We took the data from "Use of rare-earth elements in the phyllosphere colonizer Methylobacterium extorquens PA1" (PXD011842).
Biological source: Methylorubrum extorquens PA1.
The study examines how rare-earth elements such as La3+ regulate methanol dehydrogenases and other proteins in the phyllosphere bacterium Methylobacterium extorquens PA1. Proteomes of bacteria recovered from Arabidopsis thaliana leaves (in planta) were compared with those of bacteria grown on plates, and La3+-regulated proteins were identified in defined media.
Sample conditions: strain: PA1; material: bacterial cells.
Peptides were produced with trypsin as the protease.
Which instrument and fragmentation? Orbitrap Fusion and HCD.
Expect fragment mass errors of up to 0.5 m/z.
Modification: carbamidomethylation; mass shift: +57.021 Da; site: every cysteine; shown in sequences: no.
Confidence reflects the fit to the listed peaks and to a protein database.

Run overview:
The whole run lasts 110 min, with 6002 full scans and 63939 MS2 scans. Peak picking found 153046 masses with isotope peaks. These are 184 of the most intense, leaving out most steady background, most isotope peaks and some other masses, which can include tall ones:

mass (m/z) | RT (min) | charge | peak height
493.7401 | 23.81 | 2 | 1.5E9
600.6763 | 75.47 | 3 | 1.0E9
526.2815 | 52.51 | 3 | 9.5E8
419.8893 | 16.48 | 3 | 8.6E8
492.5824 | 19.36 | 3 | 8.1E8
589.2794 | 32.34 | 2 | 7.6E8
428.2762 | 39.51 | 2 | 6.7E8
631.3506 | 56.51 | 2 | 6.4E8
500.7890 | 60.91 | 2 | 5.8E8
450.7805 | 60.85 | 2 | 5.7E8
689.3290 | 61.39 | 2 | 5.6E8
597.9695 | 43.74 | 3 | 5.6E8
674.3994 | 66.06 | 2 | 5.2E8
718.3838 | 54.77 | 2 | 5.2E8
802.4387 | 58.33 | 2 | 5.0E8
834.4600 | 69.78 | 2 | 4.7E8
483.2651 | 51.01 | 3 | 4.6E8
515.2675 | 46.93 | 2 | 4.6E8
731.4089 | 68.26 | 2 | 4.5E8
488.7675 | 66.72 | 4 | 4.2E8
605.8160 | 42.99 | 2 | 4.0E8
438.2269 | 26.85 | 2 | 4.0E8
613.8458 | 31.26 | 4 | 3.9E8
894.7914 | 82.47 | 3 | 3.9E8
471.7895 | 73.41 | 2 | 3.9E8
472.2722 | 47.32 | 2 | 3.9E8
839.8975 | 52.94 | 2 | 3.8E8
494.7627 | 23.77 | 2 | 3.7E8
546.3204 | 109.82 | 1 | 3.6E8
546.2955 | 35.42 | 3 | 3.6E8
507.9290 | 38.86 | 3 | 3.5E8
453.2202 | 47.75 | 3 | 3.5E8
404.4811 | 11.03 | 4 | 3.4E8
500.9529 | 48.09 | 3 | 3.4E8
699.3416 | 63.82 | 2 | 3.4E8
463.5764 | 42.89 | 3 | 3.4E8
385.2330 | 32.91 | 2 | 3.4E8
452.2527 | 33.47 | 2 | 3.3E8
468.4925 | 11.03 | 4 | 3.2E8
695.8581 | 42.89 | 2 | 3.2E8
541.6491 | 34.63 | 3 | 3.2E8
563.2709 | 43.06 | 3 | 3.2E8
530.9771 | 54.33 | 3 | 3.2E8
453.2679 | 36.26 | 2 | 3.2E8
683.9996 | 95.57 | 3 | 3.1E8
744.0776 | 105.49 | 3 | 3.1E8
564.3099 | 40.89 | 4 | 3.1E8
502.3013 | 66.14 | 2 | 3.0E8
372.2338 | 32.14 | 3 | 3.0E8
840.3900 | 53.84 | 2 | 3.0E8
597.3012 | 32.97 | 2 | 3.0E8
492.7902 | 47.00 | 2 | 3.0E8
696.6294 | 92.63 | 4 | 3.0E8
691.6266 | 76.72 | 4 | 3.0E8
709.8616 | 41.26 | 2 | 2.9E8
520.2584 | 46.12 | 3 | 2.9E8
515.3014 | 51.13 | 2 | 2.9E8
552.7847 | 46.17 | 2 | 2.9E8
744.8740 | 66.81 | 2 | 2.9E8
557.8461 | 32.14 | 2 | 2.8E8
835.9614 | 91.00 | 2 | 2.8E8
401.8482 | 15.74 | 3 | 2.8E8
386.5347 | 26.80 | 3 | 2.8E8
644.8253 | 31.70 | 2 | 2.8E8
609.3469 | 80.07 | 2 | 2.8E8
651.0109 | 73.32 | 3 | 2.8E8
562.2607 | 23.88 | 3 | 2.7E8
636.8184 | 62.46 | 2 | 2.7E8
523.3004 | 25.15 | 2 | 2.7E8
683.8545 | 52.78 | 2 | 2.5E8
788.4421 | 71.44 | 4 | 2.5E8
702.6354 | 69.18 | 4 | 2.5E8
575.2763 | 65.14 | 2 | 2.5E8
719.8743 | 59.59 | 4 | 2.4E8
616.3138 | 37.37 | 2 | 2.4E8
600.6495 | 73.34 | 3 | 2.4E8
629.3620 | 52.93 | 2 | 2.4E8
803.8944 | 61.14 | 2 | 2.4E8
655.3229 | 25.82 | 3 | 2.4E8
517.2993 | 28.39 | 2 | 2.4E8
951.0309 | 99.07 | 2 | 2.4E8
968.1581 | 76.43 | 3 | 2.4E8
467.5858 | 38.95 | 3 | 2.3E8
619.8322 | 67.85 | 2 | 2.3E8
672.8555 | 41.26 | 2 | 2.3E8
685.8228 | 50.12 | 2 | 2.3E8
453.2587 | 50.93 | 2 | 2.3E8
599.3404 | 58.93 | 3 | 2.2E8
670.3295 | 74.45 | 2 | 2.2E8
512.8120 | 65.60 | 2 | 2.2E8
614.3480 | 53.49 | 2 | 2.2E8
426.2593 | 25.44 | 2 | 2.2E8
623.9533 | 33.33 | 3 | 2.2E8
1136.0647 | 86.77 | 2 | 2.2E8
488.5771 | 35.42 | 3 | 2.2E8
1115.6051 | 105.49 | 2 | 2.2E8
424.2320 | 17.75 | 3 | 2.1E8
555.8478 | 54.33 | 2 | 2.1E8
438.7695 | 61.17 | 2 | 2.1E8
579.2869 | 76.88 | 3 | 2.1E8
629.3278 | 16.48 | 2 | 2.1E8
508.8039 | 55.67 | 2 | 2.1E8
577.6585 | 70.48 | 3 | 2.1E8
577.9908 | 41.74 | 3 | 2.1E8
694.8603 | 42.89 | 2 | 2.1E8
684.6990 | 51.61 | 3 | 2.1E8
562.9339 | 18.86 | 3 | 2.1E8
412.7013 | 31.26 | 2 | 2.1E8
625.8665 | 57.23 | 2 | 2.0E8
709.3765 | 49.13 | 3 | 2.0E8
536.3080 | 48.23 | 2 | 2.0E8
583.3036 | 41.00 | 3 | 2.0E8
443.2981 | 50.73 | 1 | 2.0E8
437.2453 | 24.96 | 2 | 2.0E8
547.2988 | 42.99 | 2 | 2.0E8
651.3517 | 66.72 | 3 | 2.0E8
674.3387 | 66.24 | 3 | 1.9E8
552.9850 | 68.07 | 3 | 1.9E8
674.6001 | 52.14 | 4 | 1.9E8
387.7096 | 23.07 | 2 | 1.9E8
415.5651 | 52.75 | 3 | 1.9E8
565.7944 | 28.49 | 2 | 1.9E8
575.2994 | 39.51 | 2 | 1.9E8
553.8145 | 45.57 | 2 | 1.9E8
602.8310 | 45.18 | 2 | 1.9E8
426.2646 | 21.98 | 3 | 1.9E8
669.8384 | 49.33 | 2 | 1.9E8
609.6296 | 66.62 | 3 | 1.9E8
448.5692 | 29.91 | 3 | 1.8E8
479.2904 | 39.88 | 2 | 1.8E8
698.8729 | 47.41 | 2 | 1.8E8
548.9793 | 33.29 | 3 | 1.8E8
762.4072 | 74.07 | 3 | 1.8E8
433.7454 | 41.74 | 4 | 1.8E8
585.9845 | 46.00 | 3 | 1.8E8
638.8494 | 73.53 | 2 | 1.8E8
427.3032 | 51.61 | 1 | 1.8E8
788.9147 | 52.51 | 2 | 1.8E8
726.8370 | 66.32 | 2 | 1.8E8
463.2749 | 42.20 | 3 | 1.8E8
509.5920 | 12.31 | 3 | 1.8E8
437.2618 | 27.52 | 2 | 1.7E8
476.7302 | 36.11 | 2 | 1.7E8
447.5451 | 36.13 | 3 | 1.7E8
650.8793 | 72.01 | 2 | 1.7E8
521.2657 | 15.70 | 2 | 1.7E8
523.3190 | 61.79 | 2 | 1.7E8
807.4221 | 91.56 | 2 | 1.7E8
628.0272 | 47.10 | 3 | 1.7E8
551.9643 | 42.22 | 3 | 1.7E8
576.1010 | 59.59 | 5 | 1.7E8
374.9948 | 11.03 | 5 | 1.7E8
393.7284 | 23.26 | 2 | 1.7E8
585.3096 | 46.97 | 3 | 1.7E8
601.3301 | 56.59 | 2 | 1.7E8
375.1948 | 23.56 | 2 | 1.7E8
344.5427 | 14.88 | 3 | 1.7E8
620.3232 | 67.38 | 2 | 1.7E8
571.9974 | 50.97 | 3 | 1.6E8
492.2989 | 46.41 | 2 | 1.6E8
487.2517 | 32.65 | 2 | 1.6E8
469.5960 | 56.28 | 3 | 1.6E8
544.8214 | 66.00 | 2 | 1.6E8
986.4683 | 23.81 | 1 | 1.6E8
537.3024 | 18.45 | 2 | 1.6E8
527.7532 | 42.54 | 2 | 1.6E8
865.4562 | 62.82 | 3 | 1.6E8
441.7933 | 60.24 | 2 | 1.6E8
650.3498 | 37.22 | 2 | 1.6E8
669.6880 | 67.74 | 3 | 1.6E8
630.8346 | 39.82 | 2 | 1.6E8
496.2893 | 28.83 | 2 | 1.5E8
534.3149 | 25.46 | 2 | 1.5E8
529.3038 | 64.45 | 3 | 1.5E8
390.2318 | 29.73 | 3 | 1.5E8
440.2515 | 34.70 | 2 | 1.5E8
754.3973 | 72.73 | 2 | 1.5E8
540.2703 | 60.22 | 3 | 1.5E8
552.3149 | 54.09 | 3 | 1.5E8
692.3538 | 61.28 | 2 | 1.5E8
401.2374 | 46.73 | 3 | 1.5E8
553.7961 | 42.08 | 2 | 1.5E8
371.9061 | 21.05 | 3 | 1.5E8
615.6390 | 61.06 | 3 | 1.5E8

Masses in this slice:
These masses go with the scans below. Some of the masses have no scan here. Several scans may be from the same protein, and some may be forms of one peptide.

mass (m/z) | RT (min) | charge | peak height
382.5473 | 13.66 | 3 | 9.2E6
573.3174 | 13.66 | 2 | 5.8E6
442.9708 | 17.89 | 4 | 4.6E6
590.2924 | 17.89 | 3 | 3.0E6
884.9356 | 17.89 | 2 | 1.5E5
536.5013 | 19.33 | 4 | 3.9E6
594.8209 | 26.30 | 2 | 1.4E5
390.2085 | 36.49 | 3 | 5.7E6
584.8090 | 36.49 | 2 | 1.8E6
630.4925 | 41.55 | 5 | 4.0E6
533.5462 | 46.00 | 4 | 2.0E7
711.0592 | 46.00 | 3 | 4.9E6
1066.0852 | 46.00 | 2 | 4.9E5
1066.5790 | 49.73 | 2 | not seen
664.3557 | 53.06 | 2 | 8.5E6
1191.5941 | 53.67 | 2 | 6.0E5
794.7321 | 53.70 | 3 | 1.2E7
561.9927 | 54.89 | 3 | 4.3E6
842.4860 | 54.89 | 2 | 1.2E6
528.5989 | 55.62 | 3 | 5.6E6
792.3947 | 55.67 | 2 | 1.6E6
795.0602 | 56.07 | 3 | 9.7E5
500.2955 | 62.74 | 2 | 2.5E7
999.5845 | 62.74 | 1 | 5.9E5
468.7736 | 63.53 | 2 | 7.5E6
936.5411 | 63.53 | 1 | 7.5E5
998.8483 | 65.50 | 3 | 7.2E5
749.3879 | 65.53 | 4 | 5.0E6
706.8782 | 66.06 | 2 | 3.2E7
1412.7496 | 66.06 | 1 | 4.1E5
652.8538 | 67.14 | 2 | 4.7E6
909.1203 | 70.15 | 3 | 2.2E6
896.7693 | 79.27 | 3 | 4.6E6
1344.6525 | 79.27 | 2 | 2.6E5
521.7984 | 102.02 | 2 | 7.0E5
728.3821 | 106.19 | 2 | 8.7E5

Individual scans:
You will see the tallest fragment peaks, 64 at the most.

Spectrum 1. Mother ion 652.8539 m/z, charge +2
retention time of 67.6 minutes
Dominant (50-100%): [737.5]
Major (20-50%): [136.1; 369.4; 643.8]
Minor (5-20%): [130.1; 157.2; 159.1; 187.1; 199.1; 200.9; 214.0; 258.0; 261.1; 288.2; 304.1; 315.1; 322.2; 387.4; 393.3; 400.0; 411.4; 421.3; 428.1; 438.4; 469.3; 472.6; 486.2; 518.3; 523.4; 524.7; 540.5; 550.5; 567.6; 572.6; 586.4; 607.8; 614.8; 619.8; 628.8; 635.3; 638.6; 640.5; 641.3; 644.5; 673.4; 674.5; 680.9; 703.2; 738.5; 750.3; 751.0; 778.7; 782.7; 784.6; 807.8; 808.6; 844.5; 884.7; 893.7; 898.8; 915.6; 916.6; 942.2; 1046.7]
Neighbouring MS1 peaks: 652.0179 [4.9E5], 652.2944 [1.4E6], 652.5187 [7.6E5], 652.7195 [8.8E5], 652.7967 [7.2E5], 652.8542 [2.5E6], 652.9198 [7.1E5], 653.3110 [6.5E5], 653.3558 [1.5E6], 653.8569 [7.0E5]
Sequences that fit:
1) GTYVFPPAPSLR: 99%
Peaks accounted for: 737.5: y7, 643.8: p-H2O 2+, 369.4: y7 2+, 136.1: Imm-Y, 322.2: b3, 640.5: y6, 421.3: b4, 738.5: y7 isotope, 884.7: y8, 393.3: a4, 157.2: y1-H2O, 540.5: a5, 288.2: y2, 159.1: b2

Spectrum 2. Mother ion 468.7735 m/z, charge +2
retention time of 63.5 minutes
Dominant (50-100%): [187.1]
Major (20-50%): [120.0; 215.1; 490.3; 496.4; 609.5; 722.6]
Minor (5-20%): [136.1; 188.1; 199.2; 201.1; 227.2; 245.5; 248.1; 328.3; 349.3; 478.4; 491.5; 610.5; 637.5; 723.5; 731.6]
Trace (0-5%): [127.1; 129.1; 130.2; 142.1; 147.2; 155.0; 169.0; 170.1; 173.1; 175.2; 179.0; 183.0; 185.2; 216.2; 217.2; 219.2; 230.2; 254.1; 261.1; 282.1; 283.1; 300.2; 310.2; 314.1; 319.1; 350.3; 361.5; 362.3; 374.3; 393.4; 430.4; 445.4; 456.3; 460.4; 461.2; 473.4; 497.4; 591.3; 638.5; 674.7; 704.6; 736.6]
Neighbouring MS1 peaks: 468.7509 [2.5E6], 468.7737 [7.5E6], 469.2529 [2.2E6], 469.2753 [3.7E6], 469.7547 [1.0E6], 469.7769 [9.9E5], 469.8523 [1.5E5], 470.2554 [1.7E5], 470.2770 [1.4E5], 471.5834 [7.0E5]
Sequences that fit:
1) DVILFTTK: 99%
Peaks accounted for: 187.1: a2, 722.6: y6, 609.5: y5, 215.1: b2, 496.4: y4, 120.0: Imm-F, 349.3: y3, 248.1: y2, 723.5: y6 isotope, 610.5: y5 isotope, 478.4: y4-H2O, 328.3: b3, 497.4: y4 isotope, 591.3: y5-H2O, 129.1: y1-H2O, 147.2: y1, 350.3: y3 isotope, 704.6: y6-H2O

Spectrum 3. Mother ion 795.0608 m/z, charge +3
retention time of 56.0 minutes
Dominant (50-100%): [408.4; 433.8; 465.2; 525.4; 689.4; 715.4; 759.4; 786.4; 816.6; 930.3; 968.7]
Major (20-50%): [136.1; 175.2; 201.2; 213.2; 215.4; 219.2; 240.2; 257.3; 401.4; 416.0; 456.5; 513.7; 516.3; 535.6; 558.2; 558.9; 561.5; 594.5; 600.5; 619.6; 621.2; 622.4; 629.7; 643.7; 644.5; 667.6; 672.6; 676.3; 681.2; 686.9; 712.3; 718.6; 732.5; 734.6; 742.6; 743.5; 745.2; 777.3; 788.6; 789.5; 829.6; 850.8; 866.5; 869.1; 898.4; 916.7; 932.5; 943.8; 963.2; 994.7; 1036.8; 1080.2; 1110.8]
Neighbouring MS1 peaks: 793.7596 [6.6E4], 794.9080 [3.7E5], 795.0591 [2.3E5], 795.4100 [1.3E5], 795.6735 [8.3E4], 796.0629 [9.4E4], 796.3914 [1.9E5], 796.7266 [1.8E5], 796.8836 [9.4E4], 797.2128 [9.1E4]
Sequences that fit:
1) YGVQVNSLGLTEQQPEN(deam)NVHR: 45%
2) YGVQVNSLGLTEQQPENN(deam)VHR: 5%
Too few site-determining ions to place the modification firmly.
Peaks accounted for, assuming the first: 525.4: y4, 930.3: b17 2+, 759.4: b14 2+, 968.7: y17 2+, 866.5: y7, 136.1: Imm-Y, 175.2: y1, 1110.8: y20 2+, 1036.8: b19 2+, 994.7: y8, 516.3: b10 2+

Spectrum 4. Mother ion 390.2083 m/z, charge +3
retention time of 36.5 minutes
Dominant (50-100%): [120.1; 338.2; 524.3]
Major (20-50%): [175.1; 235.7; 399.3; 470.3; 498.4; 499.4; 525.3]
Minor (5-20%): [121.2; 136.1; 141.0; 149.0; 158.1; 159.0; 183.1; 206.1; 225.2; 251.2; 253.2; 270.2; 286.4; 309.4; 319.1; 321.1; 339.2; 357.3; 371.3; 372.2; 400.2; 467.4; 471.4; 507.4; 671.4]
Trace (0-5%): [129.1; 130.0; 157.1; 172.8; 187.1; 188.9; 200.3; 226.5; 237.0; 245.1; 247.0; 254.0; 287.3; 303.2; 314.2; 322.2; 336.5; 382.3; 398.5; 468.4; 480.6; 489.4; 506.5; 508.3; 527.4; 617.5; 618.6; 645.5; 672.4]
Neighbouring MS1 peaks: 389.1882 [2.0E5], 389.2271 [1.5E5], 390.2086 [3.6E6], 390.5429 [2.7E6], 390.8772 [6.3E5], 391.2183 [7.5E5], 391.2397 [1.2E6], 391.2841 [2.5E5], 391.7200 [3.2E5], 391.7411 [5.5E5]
Sequences that fit:
1) LREVFGEYR: 99%
Peaks accounted for: 120.1: Imm-F, 524.3: y4, 338.2: y2, 498.4: b4, 399.3: b3, 525.3: y4 isotope, 175.1: y1, 253.2: b2-NH3, 321.1: y2-NH3, 671.4: y5, 371.3: a3, 270.2: b2, 136.1: Imm-Y, 672.4: y5 isotope, 382.3: b3-NH3

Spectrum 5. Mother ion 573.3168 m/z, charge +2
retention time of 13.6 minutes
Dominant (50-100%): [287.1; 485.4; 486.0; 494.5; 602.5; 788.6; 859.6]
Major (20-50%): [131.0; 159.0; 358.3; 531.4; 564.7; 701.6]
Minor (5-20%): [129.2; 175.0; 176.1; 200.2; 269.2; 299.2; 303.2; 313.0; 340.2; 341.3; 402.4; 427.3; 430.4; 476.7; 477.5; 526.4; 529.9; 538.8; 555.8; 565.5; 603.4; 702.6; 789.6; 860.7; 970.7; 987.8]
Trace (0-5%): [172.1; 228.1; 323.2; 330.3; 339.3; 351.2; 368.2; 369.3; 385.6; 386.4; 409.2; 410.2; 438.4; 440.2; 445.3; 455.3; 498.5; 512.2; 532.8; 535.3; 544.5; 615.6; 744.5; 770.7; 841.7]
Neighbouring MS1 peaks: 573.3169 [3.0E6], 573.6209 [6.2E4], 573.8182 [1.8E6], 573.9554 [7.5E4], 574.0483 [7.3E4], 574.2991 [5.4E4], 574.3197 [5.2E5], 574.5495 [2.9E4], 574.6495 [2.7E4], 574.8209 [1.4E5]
Sequences that fit:
1) SAQASVAEVKR: 99%
Peaks accounted for: 859.6: y8, 788.6: y7, 602.5: y5, 287.1: b3, 494.5: y9 2+, 701.6: y6, 564.7: p-H2O 2+, 531.4: y4, 159.0: b2, 358.3: b4, 131.0: a2, 789.6: y7 isotope, 860.7: y8 isotope, 175.0: y1, 529.9: y10 2+, 402.4: y3, 987.8: y9, 526.4: b6-H2O, 430.4: y8 2+, 603.4: y5 isotope, 303.2: y2, 427.3: b5-H2O, 341.3: b4-NH3, 702.6: y6 isotope, 970.7: y9-NH3, 269.2: b3-H2O, 340.2: b4-H2O, 330.3: a4, 841.7: y8-H2O, 544.5: b6, 445.3: b5, 770.7: y7-H2O, 615.6: b7, 744.5: b8

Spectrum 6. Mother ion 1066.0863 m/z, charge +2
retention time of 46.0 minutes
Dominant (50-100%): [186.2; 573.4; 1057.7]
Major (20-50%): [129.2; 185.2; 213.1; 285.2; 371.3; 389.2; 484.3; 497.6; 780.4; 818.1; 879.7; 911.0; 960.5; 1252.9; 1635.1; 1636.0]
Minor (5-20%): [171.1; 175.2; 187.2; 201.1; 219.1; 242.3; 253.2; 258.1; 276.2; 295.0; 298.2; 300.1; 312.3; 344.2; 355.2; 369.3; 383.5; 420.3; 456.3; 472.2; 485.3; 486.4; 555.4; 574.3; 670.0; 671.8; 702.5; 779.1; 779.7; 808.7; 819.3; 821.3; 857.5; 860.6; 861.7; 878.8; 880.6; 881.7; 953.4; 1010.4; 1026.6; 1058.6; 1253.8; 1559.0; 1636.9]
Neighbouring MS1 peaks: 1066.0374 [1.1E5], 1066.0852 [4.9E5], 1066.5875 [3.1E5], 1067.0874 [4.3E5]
Sequences that fit:
1) LVVGKPGLDGHSNGAEQIALR: 90%
Peaks accounted for: 213.1: b2, 818.1: y16 2+, 1252.9: y12, 497.6: b5, 185.2: a2, 1635.1: y16, 879.7: b9, 1253.8: y12 isotope, 369.3: b4, 857.5: y8, 861.7: b9-H2O, 312.3: b3, 175.2: y1, 880.6: b9 isotope

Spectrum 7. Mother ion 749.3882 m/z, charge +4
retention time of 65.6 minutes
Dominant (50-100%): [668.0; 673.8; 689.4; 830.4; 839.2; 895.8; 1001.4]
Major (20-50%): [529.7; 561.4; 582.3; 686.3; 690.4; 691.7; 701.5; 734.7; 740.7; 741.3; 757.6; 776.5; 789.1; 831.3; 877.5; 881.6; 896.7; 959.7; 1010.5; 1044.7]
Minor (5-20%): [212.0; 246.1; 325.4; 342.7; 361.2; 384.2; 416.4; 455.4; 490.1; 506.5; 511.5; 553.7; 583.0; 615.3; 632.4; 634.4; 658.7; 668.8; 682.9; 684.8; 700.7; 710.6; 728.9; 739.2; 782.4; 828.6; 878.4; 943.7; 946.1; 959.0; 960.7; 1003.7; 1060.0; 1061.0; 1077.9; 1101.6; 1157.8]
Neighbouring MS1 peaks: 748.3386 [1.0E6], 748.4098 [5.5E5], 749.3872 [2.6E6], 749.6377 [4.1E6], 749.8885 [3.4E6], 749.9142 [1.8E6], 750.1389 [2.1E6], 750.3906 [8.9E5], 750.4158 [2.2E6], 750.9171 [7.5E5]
Sequences that fit:
1) LREVFGEYRAPTGVTLQTVTSGAAEDAR: 99%
Peaks accounted for: 839.2: y17 2+ or b15 2+, 668.0: y20 3+, 895.8: b16 2+, 1001.4: y20 2+, 673.8: b18 3+, 689.4: y7, 877.5: y9, 740.7: b20 3+, 1010.5: b18 2+, 776.5: y8, 561.4: y5, 959.7: b17 2+, 690.4: y7 isotope, 878.4: y9 isotope, 1060.0: b19 2+, 739.2: b13 2+, 632.4: y6, 416.4: b7 2+, 710.6: y14 2+ or b12 2+, 361.2: y3

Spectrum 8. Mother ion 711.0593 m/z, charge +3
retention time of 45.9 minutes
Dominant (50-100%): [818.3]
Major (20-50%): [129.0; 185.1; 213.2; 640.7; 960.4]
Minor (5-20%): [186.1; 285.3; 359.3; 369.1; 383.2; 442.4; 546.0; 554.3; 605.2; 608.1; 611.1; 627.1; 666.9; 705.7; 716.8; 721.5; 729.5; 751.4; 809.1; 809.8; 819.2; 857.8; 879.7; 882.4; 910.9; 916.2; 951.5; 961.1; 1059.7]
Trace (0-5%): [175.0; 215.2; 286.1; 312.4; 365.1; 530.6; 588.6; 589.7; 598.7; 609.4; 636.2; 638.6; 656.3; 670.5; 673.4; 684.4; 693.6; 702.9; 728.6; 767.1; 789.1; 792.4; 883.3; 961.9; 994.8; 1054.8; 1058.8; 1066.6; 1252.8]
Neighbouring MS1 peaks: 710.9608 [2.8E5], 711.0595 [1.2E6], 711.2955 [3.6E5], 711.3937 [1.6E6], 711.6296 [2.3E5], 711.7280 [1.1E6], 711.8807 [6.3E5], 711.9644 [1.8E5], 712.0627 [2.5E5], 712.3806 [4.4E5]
The same neutral mass as scan 6, at another charge and at about the same time. The peaks in common include that scan's b2, b3, b9, y12 and y16 2+.
Sequences that fit:
1) LVVGKPGLDGHSNGAEQIALR: 99%
Peaks accounted for: 818.3: y16 2+, 960.4: y19 2+, 185.1: b4 2+ or a2, 640.7: y19 3+, 213.2: b2, 910.9: y18 2+, 809.1: y16-H2O 2+, 627.1: y12 2+, 882.4: y17 2+, 383.2: b8 2+, 879.7: b9, 359.3: y3, 729.5: y6, 1252.8: y12, 684.4: y13 2+, 312.4: b3

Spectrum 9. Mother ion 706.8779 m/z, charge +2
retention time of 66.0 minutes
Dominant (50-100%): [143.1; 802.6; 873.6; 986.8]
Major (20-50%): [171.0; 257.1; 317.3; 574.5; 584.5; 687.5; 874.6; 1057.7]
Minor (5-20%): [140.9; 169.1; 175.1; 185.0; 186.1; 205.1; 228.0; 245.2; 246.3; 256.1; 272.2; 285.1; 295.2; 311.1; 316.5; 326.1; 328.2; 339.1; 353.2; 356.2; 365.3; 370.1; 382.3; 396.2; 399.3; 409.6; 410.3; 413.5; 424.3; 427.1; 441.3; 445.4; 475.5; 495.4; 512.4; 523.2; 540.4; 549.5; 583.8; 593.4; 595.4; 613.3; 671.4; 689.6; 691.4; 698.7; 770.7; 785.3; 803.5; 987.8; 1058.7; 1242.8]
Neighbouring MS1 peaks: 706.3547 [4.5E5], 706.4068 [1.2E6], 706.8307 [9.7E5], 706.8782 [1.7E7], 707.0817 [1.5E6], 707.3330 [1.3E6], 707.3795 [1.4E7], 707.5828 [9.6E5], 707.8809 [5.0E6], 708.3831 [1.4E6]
Sequences that fit:
1) AVGQALADLEQAAR: 99%
Peaks accounted for: 873.6: y8, 802.6: y7, 143.1: a2, 986.8: y9, 574.5: y5, 687.5: y6, 1057.7: y10, 874.6: y8 isotope, 317.3: y3, 1242.8: y12, 445.4: y4, 803.5: y7 isotope, 987.8: y9 isotope, 356.2: b4, 540.4: b6, 410.3: b5-NH3, 671.4: y13 2+, 246.3: y2, 512.4: a6, 399.3: a5, 1058.7: y10 isotope

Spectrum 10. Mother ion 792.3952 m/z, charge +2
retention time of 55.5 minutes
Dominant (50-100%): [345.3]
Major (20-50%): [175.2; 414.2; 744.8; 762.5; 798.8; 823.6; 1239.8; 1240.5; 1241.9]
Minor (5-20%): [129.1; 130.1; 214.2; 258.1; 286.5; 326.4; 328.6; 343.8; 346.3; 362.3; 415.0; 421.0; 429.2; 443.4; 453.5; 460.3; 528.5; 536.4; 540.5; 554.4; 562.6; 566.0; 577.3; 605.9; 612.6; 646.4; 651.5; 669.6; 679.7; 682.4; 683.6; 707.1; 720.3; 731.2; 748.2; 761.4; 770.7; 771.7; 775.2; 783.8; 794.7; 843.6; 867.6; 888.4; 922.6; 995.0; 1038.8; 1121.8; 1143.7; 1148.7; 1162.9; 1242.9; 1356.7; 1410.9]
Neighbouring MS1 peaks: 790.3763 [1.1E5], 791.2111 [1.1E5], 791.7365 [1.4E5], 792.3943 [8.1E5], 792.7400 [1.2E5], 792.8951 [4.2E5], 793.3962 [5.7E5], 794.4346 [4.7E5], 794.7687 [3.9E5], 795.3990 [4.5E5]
Sequences that fit:
1) ARDVGFDVTYDGIR: 99%
Peaks accounted for: 345.3: y3, 823.6: y7, 1241.9: y11, 1239.8: b11, 175.2: y1, 761.4: b7, 1356.7: y12, 443.4: y4-NH3, 1242.9: y11 isotope, 460.3: y4, 843.6: b8-NH3, 646.4: b6, 326.4: b3-NH3

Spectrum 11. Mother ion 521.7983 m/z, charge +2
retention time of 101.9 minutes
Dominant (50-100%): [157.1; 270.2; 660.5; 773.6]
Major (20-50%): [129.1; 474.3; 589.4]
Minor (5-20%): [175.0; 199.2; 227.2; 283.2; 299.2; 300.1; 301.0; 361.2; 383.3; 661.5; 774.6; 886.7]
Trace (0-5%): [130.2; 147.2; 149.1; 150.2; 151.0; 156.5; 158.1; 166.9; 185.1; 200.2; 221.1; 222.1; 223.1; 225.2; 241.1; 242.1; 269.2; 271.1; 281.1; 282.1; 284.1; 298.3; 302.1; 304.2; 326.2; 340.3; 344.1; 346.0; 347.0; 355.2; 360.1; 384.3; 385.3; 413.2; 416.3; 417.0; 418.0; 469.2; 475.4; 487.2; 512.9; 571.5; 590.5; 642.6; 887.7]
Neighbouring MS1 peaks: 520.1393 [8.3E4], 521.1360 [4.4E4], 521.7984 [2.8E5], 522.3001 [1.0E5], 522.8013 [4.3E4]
Sequences that fit:
1) (carb)-LLIADLGER: 90%
Peaks accounted for: 660.5: y6, 270.2: b2, 773.6: y7, 157.1: b1, 474.3: y4, 589.4: y5, 129.1: a1, 361.2: y3, 886.7: y8, 383.3: b3, 661.5: y6 isotope, 774.6: y7 isotope, 175.0: y1, 590.5: y5 isotope, 475.4: y4 isotope, 355.2: a3, 887.7: y8 isotope, 512.9: p-H2O 2+, 344.1: y3-NH3, 304.2: y2, 384.3: b3 isotope

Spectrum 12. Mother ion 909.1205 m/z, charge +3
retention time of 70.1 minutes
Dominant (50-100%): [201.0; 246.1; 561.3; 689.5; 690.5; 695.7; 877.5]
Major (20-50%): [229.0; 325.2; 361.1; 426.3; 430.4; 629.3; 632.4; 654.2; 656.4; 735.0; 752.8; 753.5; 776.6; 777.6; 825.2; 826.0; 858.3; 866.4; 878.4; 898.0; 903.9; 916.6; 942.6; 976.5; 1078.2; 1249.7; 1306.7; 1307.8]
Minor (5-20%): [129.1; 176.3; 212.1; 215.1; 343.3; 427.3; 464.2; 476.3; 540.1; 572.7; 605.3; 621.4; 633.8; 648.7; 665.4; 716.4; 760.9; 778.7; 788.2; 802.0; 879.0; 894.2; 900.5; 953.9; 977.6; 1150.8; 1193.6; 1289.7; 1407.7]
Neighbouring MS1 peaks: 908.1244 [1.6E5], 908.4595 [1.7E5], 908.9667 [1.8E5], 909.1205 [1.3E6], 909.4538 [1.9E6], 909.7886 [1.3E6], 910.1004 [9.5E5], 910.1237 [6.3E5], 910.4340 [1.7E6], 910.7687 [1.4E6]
Against scan 7, this peptide measures about 269.18 Da lighter. Recurring here: scan 7's y3, y5, y6, y7, y8 and y9. Moved by the same mass, divided by the ion's charge: scan 7's b16 2+ to 760.9 (b14 2+ here), b17 2+ to 825.2 (b15 2+ here).
Sequences that fit:
1) EVFGEYRAPTGVTLQTVTSGAAEDAR: 99%
Peaks accounted for: 877.5: y9, 689.5: y7, 695.7: b13-H2O 2+, 201.0: a2, 561.3: y5, 246.1: y2, 690.5: y7 isotope, 976.5: y10, 866.4: y25 3+, 776.6: y8, 632.4: y6, 825.2: b15 2+, 654.2: b12 2+, 1306.7: b12, 361.1: y3, 878.4: y9 isotope, 1307.8: b12 isotope, 1289.7: b12-NH3 or y25-H2O 2+, 760.9: b14 2+, 343.3: y3-H2O, 1150.8: b10, 977.6: y10 isotope, 1407.7: b13

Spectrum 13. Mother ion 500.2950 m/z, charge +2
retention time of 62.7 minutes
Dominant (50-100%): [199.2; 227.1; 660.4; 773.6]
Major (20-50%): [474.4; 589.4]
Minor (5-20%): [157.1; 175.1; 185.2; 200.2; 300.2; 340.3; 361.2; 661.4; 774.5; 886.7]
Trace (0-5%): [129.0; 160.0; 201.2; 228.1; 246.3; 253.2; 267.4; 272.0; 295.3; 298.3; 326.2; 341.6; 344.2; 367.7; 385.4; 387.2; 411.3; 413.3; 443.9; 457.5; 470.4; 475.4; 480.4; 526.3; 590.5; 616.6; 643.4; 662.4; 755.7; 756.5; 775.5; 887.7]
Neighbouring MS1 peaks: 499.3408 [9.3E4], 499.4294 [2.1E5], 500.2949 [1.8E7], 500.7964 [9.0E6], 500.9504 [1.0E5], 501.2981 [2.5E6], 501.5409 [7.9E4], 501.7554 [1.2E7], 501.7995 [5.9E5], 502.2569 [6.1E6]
Compared with scan 11, this peptide measures about 43.01 Da lighter. Recurring here: scan 11's y1, y3, y4, y5, y6, y7 and y8. Moved by the same mass: that scan's b2 to 227.1, b3 to 340.3.
Sequences that fit:
1) LLIADLGER: 99%
Peaks accounted for: 199.2: a2, 773.6: y7, 660.4: y6, 227.1: b2, 474.4: y4, 589.4: y5, 774.5: y7 isotope, 661.4: y6 isotope, 361.2: y3, 157.1: y1-H2O, 175.1: y1, 886.7: y8, 340.3: b3, 475.4: y4 isotope, 590.5: y5 isotope, 387.2: y7 2+, 887.7: y8 isotope

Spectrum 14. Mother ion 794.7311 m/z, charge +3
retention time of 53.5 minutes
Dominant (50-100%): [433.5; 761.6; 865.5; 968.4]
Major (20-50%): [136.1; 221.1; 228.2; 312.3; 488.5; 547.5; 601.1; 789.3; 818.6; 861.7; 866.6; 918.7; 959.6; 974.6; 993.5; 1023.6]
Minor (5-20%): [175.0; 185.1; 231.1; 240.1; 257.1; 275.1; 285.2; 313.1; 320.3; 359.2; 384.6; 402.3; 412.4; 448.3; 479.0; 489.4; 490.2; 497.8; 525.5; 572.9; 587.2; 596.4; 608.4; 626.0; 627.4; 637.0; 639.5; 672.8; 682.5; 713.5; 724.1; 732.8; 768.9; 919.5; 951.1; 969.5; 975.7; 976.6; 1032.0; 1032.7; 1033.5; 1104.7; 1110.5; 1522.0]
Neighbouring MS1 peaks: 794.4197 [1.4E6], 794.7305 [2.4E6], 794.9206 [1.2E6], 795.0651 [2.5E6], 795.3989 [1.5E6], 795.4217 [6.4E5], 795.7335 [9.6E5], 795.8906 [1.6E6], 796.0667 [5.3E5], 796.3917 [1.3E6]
Sequences that fit:
1) YGVQVNSLGLTEQQPENNVHR: 99%
Peaks accounted for: 865.5: y7, 968.4: y17 2+, 433.5: y7 2+, 761.6: y13 2+, 221.1: b2, 918.7: b9 or y16 2+, 866.6: y7 isotope, 136.1: Imm-Y, 861.7: y15 2+ or b8, 547.5: b5, 993.5: y8, 312.3: y2, 1032.0: y18 2+, 175.0: y1, 320.3: b3, 1110.5: y20 2+, 626.0: y10 2+, 1104.7: b20 2+ or y9-NH3, 639.5: y5, 525.5: y4, 448.3: b4, 732.8: y12 2+, 1522.0: y13

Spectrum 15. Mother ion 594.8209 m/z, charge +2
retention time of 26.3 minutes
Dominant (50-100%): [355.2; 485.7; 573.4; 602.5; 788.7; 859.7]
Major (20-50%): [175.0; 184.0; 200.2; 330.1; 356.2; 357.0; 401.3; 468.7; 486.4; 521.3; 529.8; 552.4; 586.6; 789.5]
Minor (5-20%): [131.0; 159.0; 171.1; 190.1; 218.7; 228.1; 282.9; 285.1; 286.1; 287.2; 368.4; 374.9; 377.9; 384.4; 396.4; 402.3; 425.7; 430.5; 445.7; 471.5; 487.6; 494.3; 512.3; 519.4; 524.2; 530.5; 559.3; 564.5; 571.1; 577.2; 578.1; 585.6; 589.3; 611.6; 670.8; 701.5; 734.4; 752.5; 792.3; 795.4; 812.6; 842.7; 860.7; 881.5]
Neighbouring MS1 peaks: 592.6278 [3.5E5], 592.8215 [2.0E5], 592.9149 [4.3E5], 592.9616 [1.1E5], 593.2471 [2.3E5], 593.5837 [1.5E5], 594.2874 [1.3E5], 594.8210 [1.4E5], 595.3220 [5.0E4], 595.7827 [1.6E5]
Relative to scan 5, this peptide measures about 43.01 Da heavier. Recurring here: scan 5's y1, y5, y6, y7, y8, y8 2+ and y10 2+. Moved by the same mass: scan 5's b3 to 330.1, b4 to 401.3.
Sequences that fit:
1) (carb)-SAQASVAEVKR: 90%
Peaks accounted for: 859.7: y8, 788.7: y7, 602.5: y5, 330.1: b3, 175.0: y1, 401.3: b4, 529.8: y10 2+, 789.5: y7 isotope, 131.0: b1, 860.7: y8 isotope, 430.5: y8 2+, 384.4: y3-H2O or b4-NH3, 701.5: y6

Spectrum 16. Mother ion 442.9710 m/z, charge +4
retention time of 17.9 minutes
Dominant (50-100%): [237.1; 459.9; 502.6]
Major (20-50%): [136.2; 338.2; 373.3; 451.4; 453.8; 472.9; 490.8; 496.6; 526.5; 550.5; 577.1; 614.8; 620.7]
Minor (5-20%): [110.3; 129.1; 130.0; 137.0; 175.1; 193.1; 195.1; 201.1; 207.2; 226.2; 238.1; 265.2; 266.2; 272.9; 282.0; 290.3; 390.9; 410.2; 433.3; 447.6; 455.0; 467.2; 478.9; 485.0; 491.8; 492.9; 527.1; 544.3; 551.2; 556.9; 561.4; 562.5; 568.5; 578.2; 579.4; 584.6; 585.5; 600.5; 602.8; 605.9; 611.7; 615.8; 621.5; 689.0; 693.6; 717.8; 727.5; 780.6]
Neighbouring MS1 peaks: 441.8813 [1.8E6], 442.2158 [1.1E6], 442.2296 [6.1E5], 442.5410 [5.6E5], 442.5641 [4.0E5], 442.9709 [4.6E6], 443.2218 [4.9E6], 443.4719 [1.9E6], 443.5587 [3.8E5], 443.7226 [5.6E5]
Sequences that fit:
1) TYAGHSTAAESNKLYR: 99%
Peaks accounted for: 237.1: a2, 502.6: y14 3+, 459.9: y12 3+, 620.7: y11 2+, 136.2: Imm-Y, 451.4: y3, 490.8: y8 2+, 526.5: y9 2+, 338.2: y2, 577.1: y10 2+, 175.1: y1, 579.4: y4, 689.0: y12 2+, 780.6: y6, 693.6: y5, 433.3: y3-H2O, 561.4: y4-H2O, 110.3: Imm-H, 265.2: b2, 290.3: y4 2+

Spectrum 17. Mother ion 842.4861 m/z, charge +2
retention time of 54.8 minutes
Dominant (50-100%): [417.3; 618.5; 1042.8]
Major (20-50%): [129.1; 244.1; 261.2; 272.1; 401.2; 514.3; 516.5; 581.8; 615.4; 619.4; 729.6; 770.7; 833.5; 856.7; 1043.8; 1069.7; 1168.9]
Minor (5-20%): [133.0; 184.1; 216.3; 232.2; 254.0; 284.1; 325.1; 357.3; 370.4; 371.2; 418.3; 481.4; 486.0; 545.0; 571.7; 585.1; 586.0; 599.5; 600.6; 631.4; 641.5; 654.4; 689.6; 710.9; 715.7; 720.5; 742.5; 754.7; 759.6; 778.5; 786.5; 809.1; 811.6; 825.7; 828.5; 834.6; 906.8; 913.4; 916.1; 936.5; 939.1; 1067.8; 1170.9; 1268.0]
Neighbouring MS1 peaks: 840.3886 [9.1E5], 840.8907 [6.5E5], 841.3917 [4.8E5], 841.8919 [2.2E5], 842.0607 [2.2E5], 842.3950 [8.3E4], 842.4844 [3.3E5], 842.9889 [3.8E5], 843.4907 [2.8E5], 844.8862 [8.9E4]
Sequences that fit:
1) ISAIEKGEQIVVGVNK: 98%
Peaks accounted for: 1042.8: y10, 417.3: y4, 516.5: y5, 514.3: b5, 261.2: y2, 272.1: b3, 615.4: y6, 1043.8: y10 isotope, 856.7: y8, 129.1: y1-H2O, 1168.9: b11, 244.1: a3 or y2-NH3, 833.5: p-H2O 2+, 1069.7: b10, 828.5: b8, 742.5: y14 2+, 585.1: b11 2+, 1170.9: y11, 357.3: a4, 418.3: y4 isotope, 1268.0: b12

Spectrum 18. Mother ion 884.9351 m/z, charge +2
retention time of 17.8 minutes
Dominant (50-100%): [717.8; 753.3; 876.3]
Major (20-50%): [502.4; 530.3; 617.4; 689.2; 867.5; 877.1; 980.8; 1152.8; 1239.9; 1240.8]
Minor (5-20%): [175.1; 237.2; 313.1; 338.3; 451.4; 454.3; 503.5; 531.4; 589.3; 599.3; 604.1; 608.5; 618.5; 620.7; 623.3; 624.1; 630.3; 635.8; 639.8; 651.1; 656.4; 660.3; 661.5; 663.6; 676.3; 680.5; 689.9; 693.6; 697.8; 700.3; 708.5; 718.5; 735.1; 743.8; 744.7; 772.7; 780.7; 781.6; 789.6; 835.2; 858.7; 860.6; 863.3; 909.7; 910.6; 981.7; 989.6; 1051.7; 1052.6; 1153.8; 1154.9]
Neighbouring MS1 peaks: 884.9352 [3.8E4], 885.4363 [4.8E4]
Same neutral mass as scan 16, in a different charge state and at about the same time. The peaks in common include scan 16's y1, y2, y3, y5, y6, y11 2+ and y12 2+.
Sequences that fit:
1) TYAGHSTAAESNKLYR: 99%
Peaks accounted for: 876.3: p-H2O 2+, 753.3: y14 2+, 717.8: y13 2+, 1239.9: y11, 689.2: y12 2+, 530.3: b5, 1240.8: y11 isotope, 980.8: y8, 617.4: b6, 1152.8: y10, 502.4: a5, 1051.7: y9, 1153.8: y10 isotope, 175.1: y1, 700.3: b7-H2O, 620.7: y11 2+, 780.7: y6, 237.2: a2, 909.7: y7, 981.7: y8 isotope, 338.3: y2, 693.6: y5, 718.5: b7, 789.6: b8, 618.5: b6 isotope, 531.4: b5 isotope, 1052.6: y9 isotope, 989.6: b10, 599.3: b6-H2O, 860.6: b9, 589.3: a6, 451.4: y3, 781.6: y6 isotope

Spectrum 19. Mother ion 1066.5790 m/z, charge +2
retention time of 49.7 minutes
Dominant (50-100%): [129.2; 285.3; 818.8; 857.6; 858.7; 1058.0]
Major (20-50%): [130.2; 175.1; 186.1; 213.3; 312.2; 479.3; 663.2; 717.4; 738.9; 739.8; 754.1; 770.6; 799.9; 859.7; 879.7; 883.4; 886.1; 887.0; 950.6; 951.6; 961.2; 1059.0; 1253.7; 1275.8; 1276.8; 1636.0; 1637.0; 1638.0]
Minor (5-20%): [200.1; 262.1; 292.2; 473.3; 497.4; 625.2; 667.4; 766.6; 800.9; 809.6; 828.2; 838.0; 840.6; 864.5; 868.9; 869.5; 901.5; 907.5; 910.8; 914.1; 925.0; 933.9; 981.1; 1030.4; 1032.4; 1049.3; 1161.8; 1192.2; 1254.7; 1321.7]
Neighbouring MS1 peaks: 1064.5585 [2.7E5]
Relative to scan 6, the neutral mass is about 0.99 Da heavier. The peaks in common include scan 6's b2, b3, b5, b9, y1 and y8.
Sequences that fit:
1) LVVGKPGLDGHSN(deam)GAEQIALR: 70%
Peaks accounted for: 1058.0: p-H2O 2+, 818.8: y16 2+, 857.6: y8, 858.7: y8 isotope, 1253.7: y12, 1636.0: y16, 213.3: b2, 175.1: y1, 1275.8: b13, 1276.8: b13 isotope, 879.7: b9, 1637.0: y16 isotope, 312.2: b3, 1254.7: y12 isotope, 497.4: b5, 809.6: y16-H2O 2+, 840.6: y8-NH3

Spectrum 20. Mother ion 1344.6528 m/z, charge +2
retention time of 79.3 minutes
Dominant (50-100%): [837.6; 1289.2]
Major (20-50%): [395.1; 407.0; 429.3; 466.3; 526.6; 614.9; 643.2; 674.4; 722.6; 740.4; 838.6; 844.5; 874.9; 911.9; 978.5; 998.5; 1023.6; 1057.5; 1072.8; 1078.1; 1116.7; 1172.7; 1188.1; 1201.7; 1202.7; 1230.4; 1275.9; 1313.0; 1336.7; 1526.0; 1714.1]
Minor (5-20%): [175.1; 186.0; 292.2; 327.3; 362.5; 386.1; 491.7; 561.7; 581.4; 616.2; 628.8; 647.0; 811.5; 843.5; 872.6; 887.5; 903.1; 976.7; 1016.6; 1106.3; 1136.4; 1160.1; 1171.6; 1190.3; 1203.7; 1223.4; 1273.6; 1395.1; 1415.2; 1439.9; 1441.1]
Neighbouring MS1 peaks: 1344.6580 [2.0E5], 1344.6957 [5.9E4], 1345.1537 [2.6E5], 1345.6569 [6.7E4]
Sequences that fit:
1) GQTGLSVAFDLPTQTGYDPDHELAR: 90%
Peaks accounted for: 837.6: y7, 838.6: y7 isotope, 1072.8: b11-NH3 or y19 2+, 429.3: a5, 643.2: b7, 1116.7: y20 2+, 740.4: y6, 844.5: b9-NH3, 1172.7: y10, 1023.6: y18 2+, 1201.7: y22 2+, 186.0: b2, 843.5: b9-H2O, 175.1: y1, 327.3: b4-NH3, 976.7: b10, 1273.6: y11

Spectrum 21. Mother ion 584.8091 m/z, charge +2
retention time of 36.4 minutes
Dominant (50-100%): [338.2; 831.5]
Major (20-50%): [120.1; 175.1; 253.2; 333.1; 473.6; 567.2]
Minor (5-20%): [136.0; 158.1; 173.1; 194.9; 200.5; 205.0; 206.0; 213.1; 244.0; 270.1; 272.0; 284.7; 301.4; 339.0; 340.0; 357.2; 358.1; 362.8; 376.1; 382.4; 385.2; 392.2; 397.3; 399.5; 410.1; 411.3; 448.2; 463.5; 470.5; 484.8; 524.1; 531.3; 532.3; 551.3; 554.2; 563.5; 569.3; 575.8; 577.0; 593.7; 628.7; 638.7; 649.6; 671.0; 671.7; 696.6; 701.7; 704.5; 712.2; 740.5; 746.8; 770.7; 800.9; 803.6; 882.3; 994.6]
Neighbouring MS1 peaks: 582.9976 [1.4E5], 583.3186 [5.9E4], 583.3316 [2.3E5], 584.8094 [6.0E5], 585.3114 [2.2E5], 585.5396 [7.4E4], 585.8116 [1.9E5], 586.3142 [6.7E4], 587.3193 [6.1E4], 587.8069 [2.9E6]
The same neutral mass as scan 4, at another charge and at about the same time. Shared peaks include that scan's b2, b3, y1 and y2.
Sequences that fit:
1) LREVFGEYR: 98%
Peaks accounted for: 831.5: b7, 338.2: y2, 175.1: y1, 120.1: Imm-F, 253.2: b2-NH3, 136.0: Imm-Y, 575.8: p-H2O 2+, 994.6: b8, 770.7: y6, 399.5: b3, 382.4: b3-NH3, 270.1: b2

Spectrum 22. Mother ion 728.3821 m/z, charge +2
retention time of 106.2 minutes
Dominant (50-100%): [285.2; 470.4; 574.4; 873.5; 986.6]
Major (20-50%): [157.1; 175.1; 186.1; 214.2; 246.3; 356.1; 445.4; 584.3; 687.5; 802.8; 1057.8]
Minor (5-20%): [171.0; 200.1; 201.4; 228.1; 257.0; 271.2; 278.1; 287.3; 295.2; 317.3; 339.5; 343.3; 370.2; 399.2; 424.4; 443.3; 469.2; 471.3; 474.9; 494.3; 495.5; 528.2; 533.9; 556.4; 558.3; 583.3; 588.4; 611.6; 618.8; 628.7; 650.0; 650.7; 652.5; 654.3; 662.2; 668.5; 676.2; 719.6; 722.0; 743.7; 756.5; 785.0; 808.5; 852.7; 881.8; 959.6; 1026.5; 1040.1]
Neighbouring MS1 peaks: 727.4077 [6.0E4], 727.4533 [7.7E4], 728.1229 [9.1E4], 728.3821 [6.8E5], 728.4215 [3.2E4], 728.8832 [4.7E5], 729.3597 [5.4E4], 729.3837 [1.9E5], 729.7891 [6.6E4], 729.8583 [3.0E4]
Compared with scan 9, this peptide measures about 43.01 Da heavier. Recurring here: that scan's y2, y3, y4, y5, y6, y8, y9 and y10. Moved by the same mass: that scan's b4 to 399.2, b6 to 583.3.
Sequences that fit:
1) (carb)-AVGQALADLEQAAR: 90%
Peaks accounted for: 873.5: y8, 470.4: b5, 986.6: y9, 574.4: y5, 445.4: y4, 1057.8: y10, 175.1: y1, 246.3: y2, 687.5: y6, 214.2: b2, 157.1: y1-H2O, 186.1: a2, 228.1: y2-H2O, 399.2: b4, 583.3: b6, 317.3: y3, 271.2: b3, 471.3: b5 isotope, 719.6: p-H2O 2+, 654.3: b7

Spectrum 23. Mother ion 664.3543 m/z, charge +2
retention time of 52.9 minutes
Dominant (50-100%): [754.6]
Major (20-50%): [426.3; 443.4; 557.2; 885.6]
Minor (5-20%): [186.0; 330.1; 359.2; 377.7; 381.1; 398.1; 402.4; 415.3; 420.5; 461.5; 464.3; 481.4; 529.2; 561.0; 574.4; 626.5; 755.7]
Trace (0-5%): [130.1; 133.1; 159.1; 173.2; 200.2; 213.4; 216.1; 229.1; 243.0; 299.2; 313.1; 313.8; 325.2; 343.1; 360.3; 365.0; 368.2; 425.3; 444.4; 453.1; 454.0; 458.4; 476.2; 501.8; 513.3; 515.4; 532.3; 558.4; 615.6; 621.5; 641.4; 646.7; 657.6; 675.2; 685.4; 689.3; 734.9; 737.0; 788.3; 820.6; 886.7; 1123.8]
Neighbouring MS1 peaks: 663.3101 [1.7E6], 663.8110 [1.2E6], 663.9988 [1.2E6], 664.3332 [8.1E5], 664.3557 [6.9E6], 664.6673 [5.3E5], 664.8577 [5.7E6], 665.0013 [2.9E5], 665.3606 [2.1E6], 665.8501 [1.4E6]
Sequences that fit:
1) SGANIMPPSIAAAK: 90%
Peaks accounted for: 754.6: y8, 443.4: b5 or y9 2+, 426.3: b5-NH3, 885.6: y9, 557.2: y11 2+ or b6-NH3, 755.7: y8 isotope, 330.1: b4, 574.4: b6, 415.3: a5, 377.7: y8 2+, 425.3: b5-H2O, 657.6: y7, 886.7: y9 isotope, 200.2: y2-H2O, 216.1: b3, 313.1: b4-NH3

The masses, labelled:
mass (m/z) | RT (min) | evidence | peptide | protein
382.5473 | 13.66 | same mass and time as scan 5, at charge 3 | SAQASVAEVKR | Methylmalonyl-CoA mutase, large subunit (B7KYZ8)
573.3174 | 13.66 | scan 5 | SAQASVAEVKR | Methylmalonyl-CoA mutase, large subunit (B7KYZ8)
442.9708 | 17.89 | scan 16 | TYAGHSTAAESNKLYR | Methylmalonyl-CoA mutase, large subunit (B7KYZ8)
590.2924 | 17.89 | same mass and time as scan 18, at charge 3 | TYAGHSTAAESNKLYR | Methylmalonyl-CoA mutase, large subunit (B7KYZ8)
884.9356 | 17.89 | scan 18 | TYAGHSTAAESNKLYR | Methylmalonyl-CoA mutase, large subunit (B7KYZ8)
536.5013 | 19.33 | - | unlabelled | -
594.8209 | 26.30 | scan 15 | (carb)-SAQASVAEVKR | Methylmalonyl-CoA mutase, large subunit (B7KYZ8)
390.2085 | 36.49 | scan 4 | LREVFGEYR | Methylmalonyl-CoA mutase, large subunit (B7KYZ8)
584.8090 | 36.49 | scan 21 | LREVFGEYR | Methylmalonyl-CoA mutase, large subunit (B7KYZ8)
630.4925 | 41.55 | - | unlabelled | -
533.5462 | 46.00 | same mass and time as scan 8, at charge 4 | LVVGKPGLDGHSNGAEQIALR | Methylmalonyl-CoA mutase, large subunit (B7KYZ8)
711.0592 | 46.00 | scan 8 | LVVGKPGLDGHSNGAEQIALR | Methylmalonyl-CoA mutase, large subunit (B7KYZ8)
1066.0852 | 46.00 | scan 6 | LVVGKPGLDGHSNGAEQIALR | Methylmalonyl-CoA mutase, large subunit (B7KYZ8)
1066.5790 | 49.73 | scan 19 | LVVGKPGLDGHSN(deam)GAEQIALR (uncertain) | Methylmalonyl-CoA mutase, large subunit (B7KYZ8), if the peptide is right
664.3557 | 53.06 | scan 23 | SGANIMPPSIAAAK | Methylmalonyl-CoA mutase, large subunit (B7KYZ8)
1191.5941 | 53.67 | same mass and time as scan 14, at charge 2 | YGVQVNSLGLTEQQPENNVHR | Methylmalonyl-CoA mutase, large subunit (B7KYZ8)
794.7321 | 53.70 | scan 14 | YGVQVNSLGLTEQQPENNVHR | Methylmalonyl-CoA mutase, large subunit (B7KYZ8)
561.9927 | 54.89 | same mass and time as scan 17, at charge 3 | ISAIEKGEQIVVGVNK | Methylmalonyl-CoA mutase, large subunit (B7KYZ8)
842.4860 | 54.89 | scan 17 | ISAIEKGEQIVVGVNK | Methylmalonyl-CoA mutase, large subunit (B7KYZ8)
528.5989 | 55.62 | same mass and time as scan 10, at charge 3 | ARDVGFDVTYDGIR | Methylmalonyl-CoA mutase, large subunit (B7KYZ8)
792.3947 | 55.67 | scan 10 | ARDVGFDVTYDGIR | Methylmalonyl-CoA mutase, large subunit (B7KYZ8)
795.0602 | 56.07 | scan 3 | YGVQVNSLGLTEQQPEN(deam)NVHR (only a guess) | Methylmalonyl-CoA mutase, large subunit (B7KYZ8), if the peptide is right
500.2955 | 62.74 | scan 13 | LLIADLGER | Methylmalonyl-CoA mutase, large subunit (B7KYZ8)
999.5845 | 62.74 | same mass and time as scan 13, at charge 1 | LLIADLGER | Methylmalonyl-CoA mutase, large subunit (B7KYZ8)
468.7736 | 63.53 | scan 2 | DVILFTTK | Methylmalonyl-CoA mutase, large subunit (B7KYZ8)
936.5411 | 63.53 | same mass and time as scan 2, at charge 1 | DVILFTTK | Methylmalonyl-CoA mutase, large subunit (B7KYZ8)
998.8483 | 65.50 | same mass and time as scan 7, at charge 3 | LREVFGEYRAPTGVTLQTVTSGAAEDAR | Methylmalonyl-CoA mutase, large subunit (B7KYZ8)
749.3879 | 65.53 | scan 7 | LREVFGEYRAPTGVTLQTVTSGAAEDAR | Methylmalonyl-CoA mutase, large subunit (B7KYZ8)
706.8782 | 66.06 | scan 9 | AVGQALADLEQAAR | Methylmalonyl-CoA mutase, large subunit (B7KYZ8)
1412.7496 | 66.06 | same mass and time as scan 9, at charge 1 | AVGQALADLEQAAR | Methylmalonyl-CoA mutase, large subunit (B7KYZ8)
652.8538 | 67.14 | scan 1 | GTYVFPPAPSLR | Methylmalonyl-CoA mutase, large subunit (B7KYZ8)
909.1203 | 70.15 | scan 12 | EVFGEYRAPTGVTLQTVTSGAAEDAR | Methylmalonyl-CoA mutase, large subunit (B7KYZ8)
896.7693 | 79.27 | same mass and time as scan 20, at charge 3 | GQTGLSVAFDLPTQTGYDPDHELAR | Methylmalonyl-CoA mutase, large subunit (B7KYZ8)
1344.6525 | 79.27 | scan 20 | GQTGLSVAFDLPTQTGYDPDHELAR | Methylmalonyl-CoA mutase, large subunit (B7KYZ8)
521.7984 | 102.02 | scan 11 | (carb)-LLIADLGER | Methylmalonyl-CoA mutase, large subunit (B7KYZ8)
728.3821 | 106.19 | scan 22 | (carb)-AVGQALADLEQAAR | Methylmalonyl-CoA mutase, large subunit (B7KYZ8)

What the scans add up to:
- Scans 1, 2, 4, 5, 6, 7, 8, 9, 10, 11, 12, 13, 14, 15, 16, 17, 18, 20, 21, 22 and 23: 15 peptides of Methylmalonyl-CoA mutase, large subunit (Mchl_0334, B7KYZ8, Methylorubrum extorquens). These scans cover residues 2-12, 20-35, 41-65, 140-151, 155-162, 264-284, 394-409, 451-478, 490-526 and 533-567 of its 688 residues. Scans 3 and 19 may belong here too.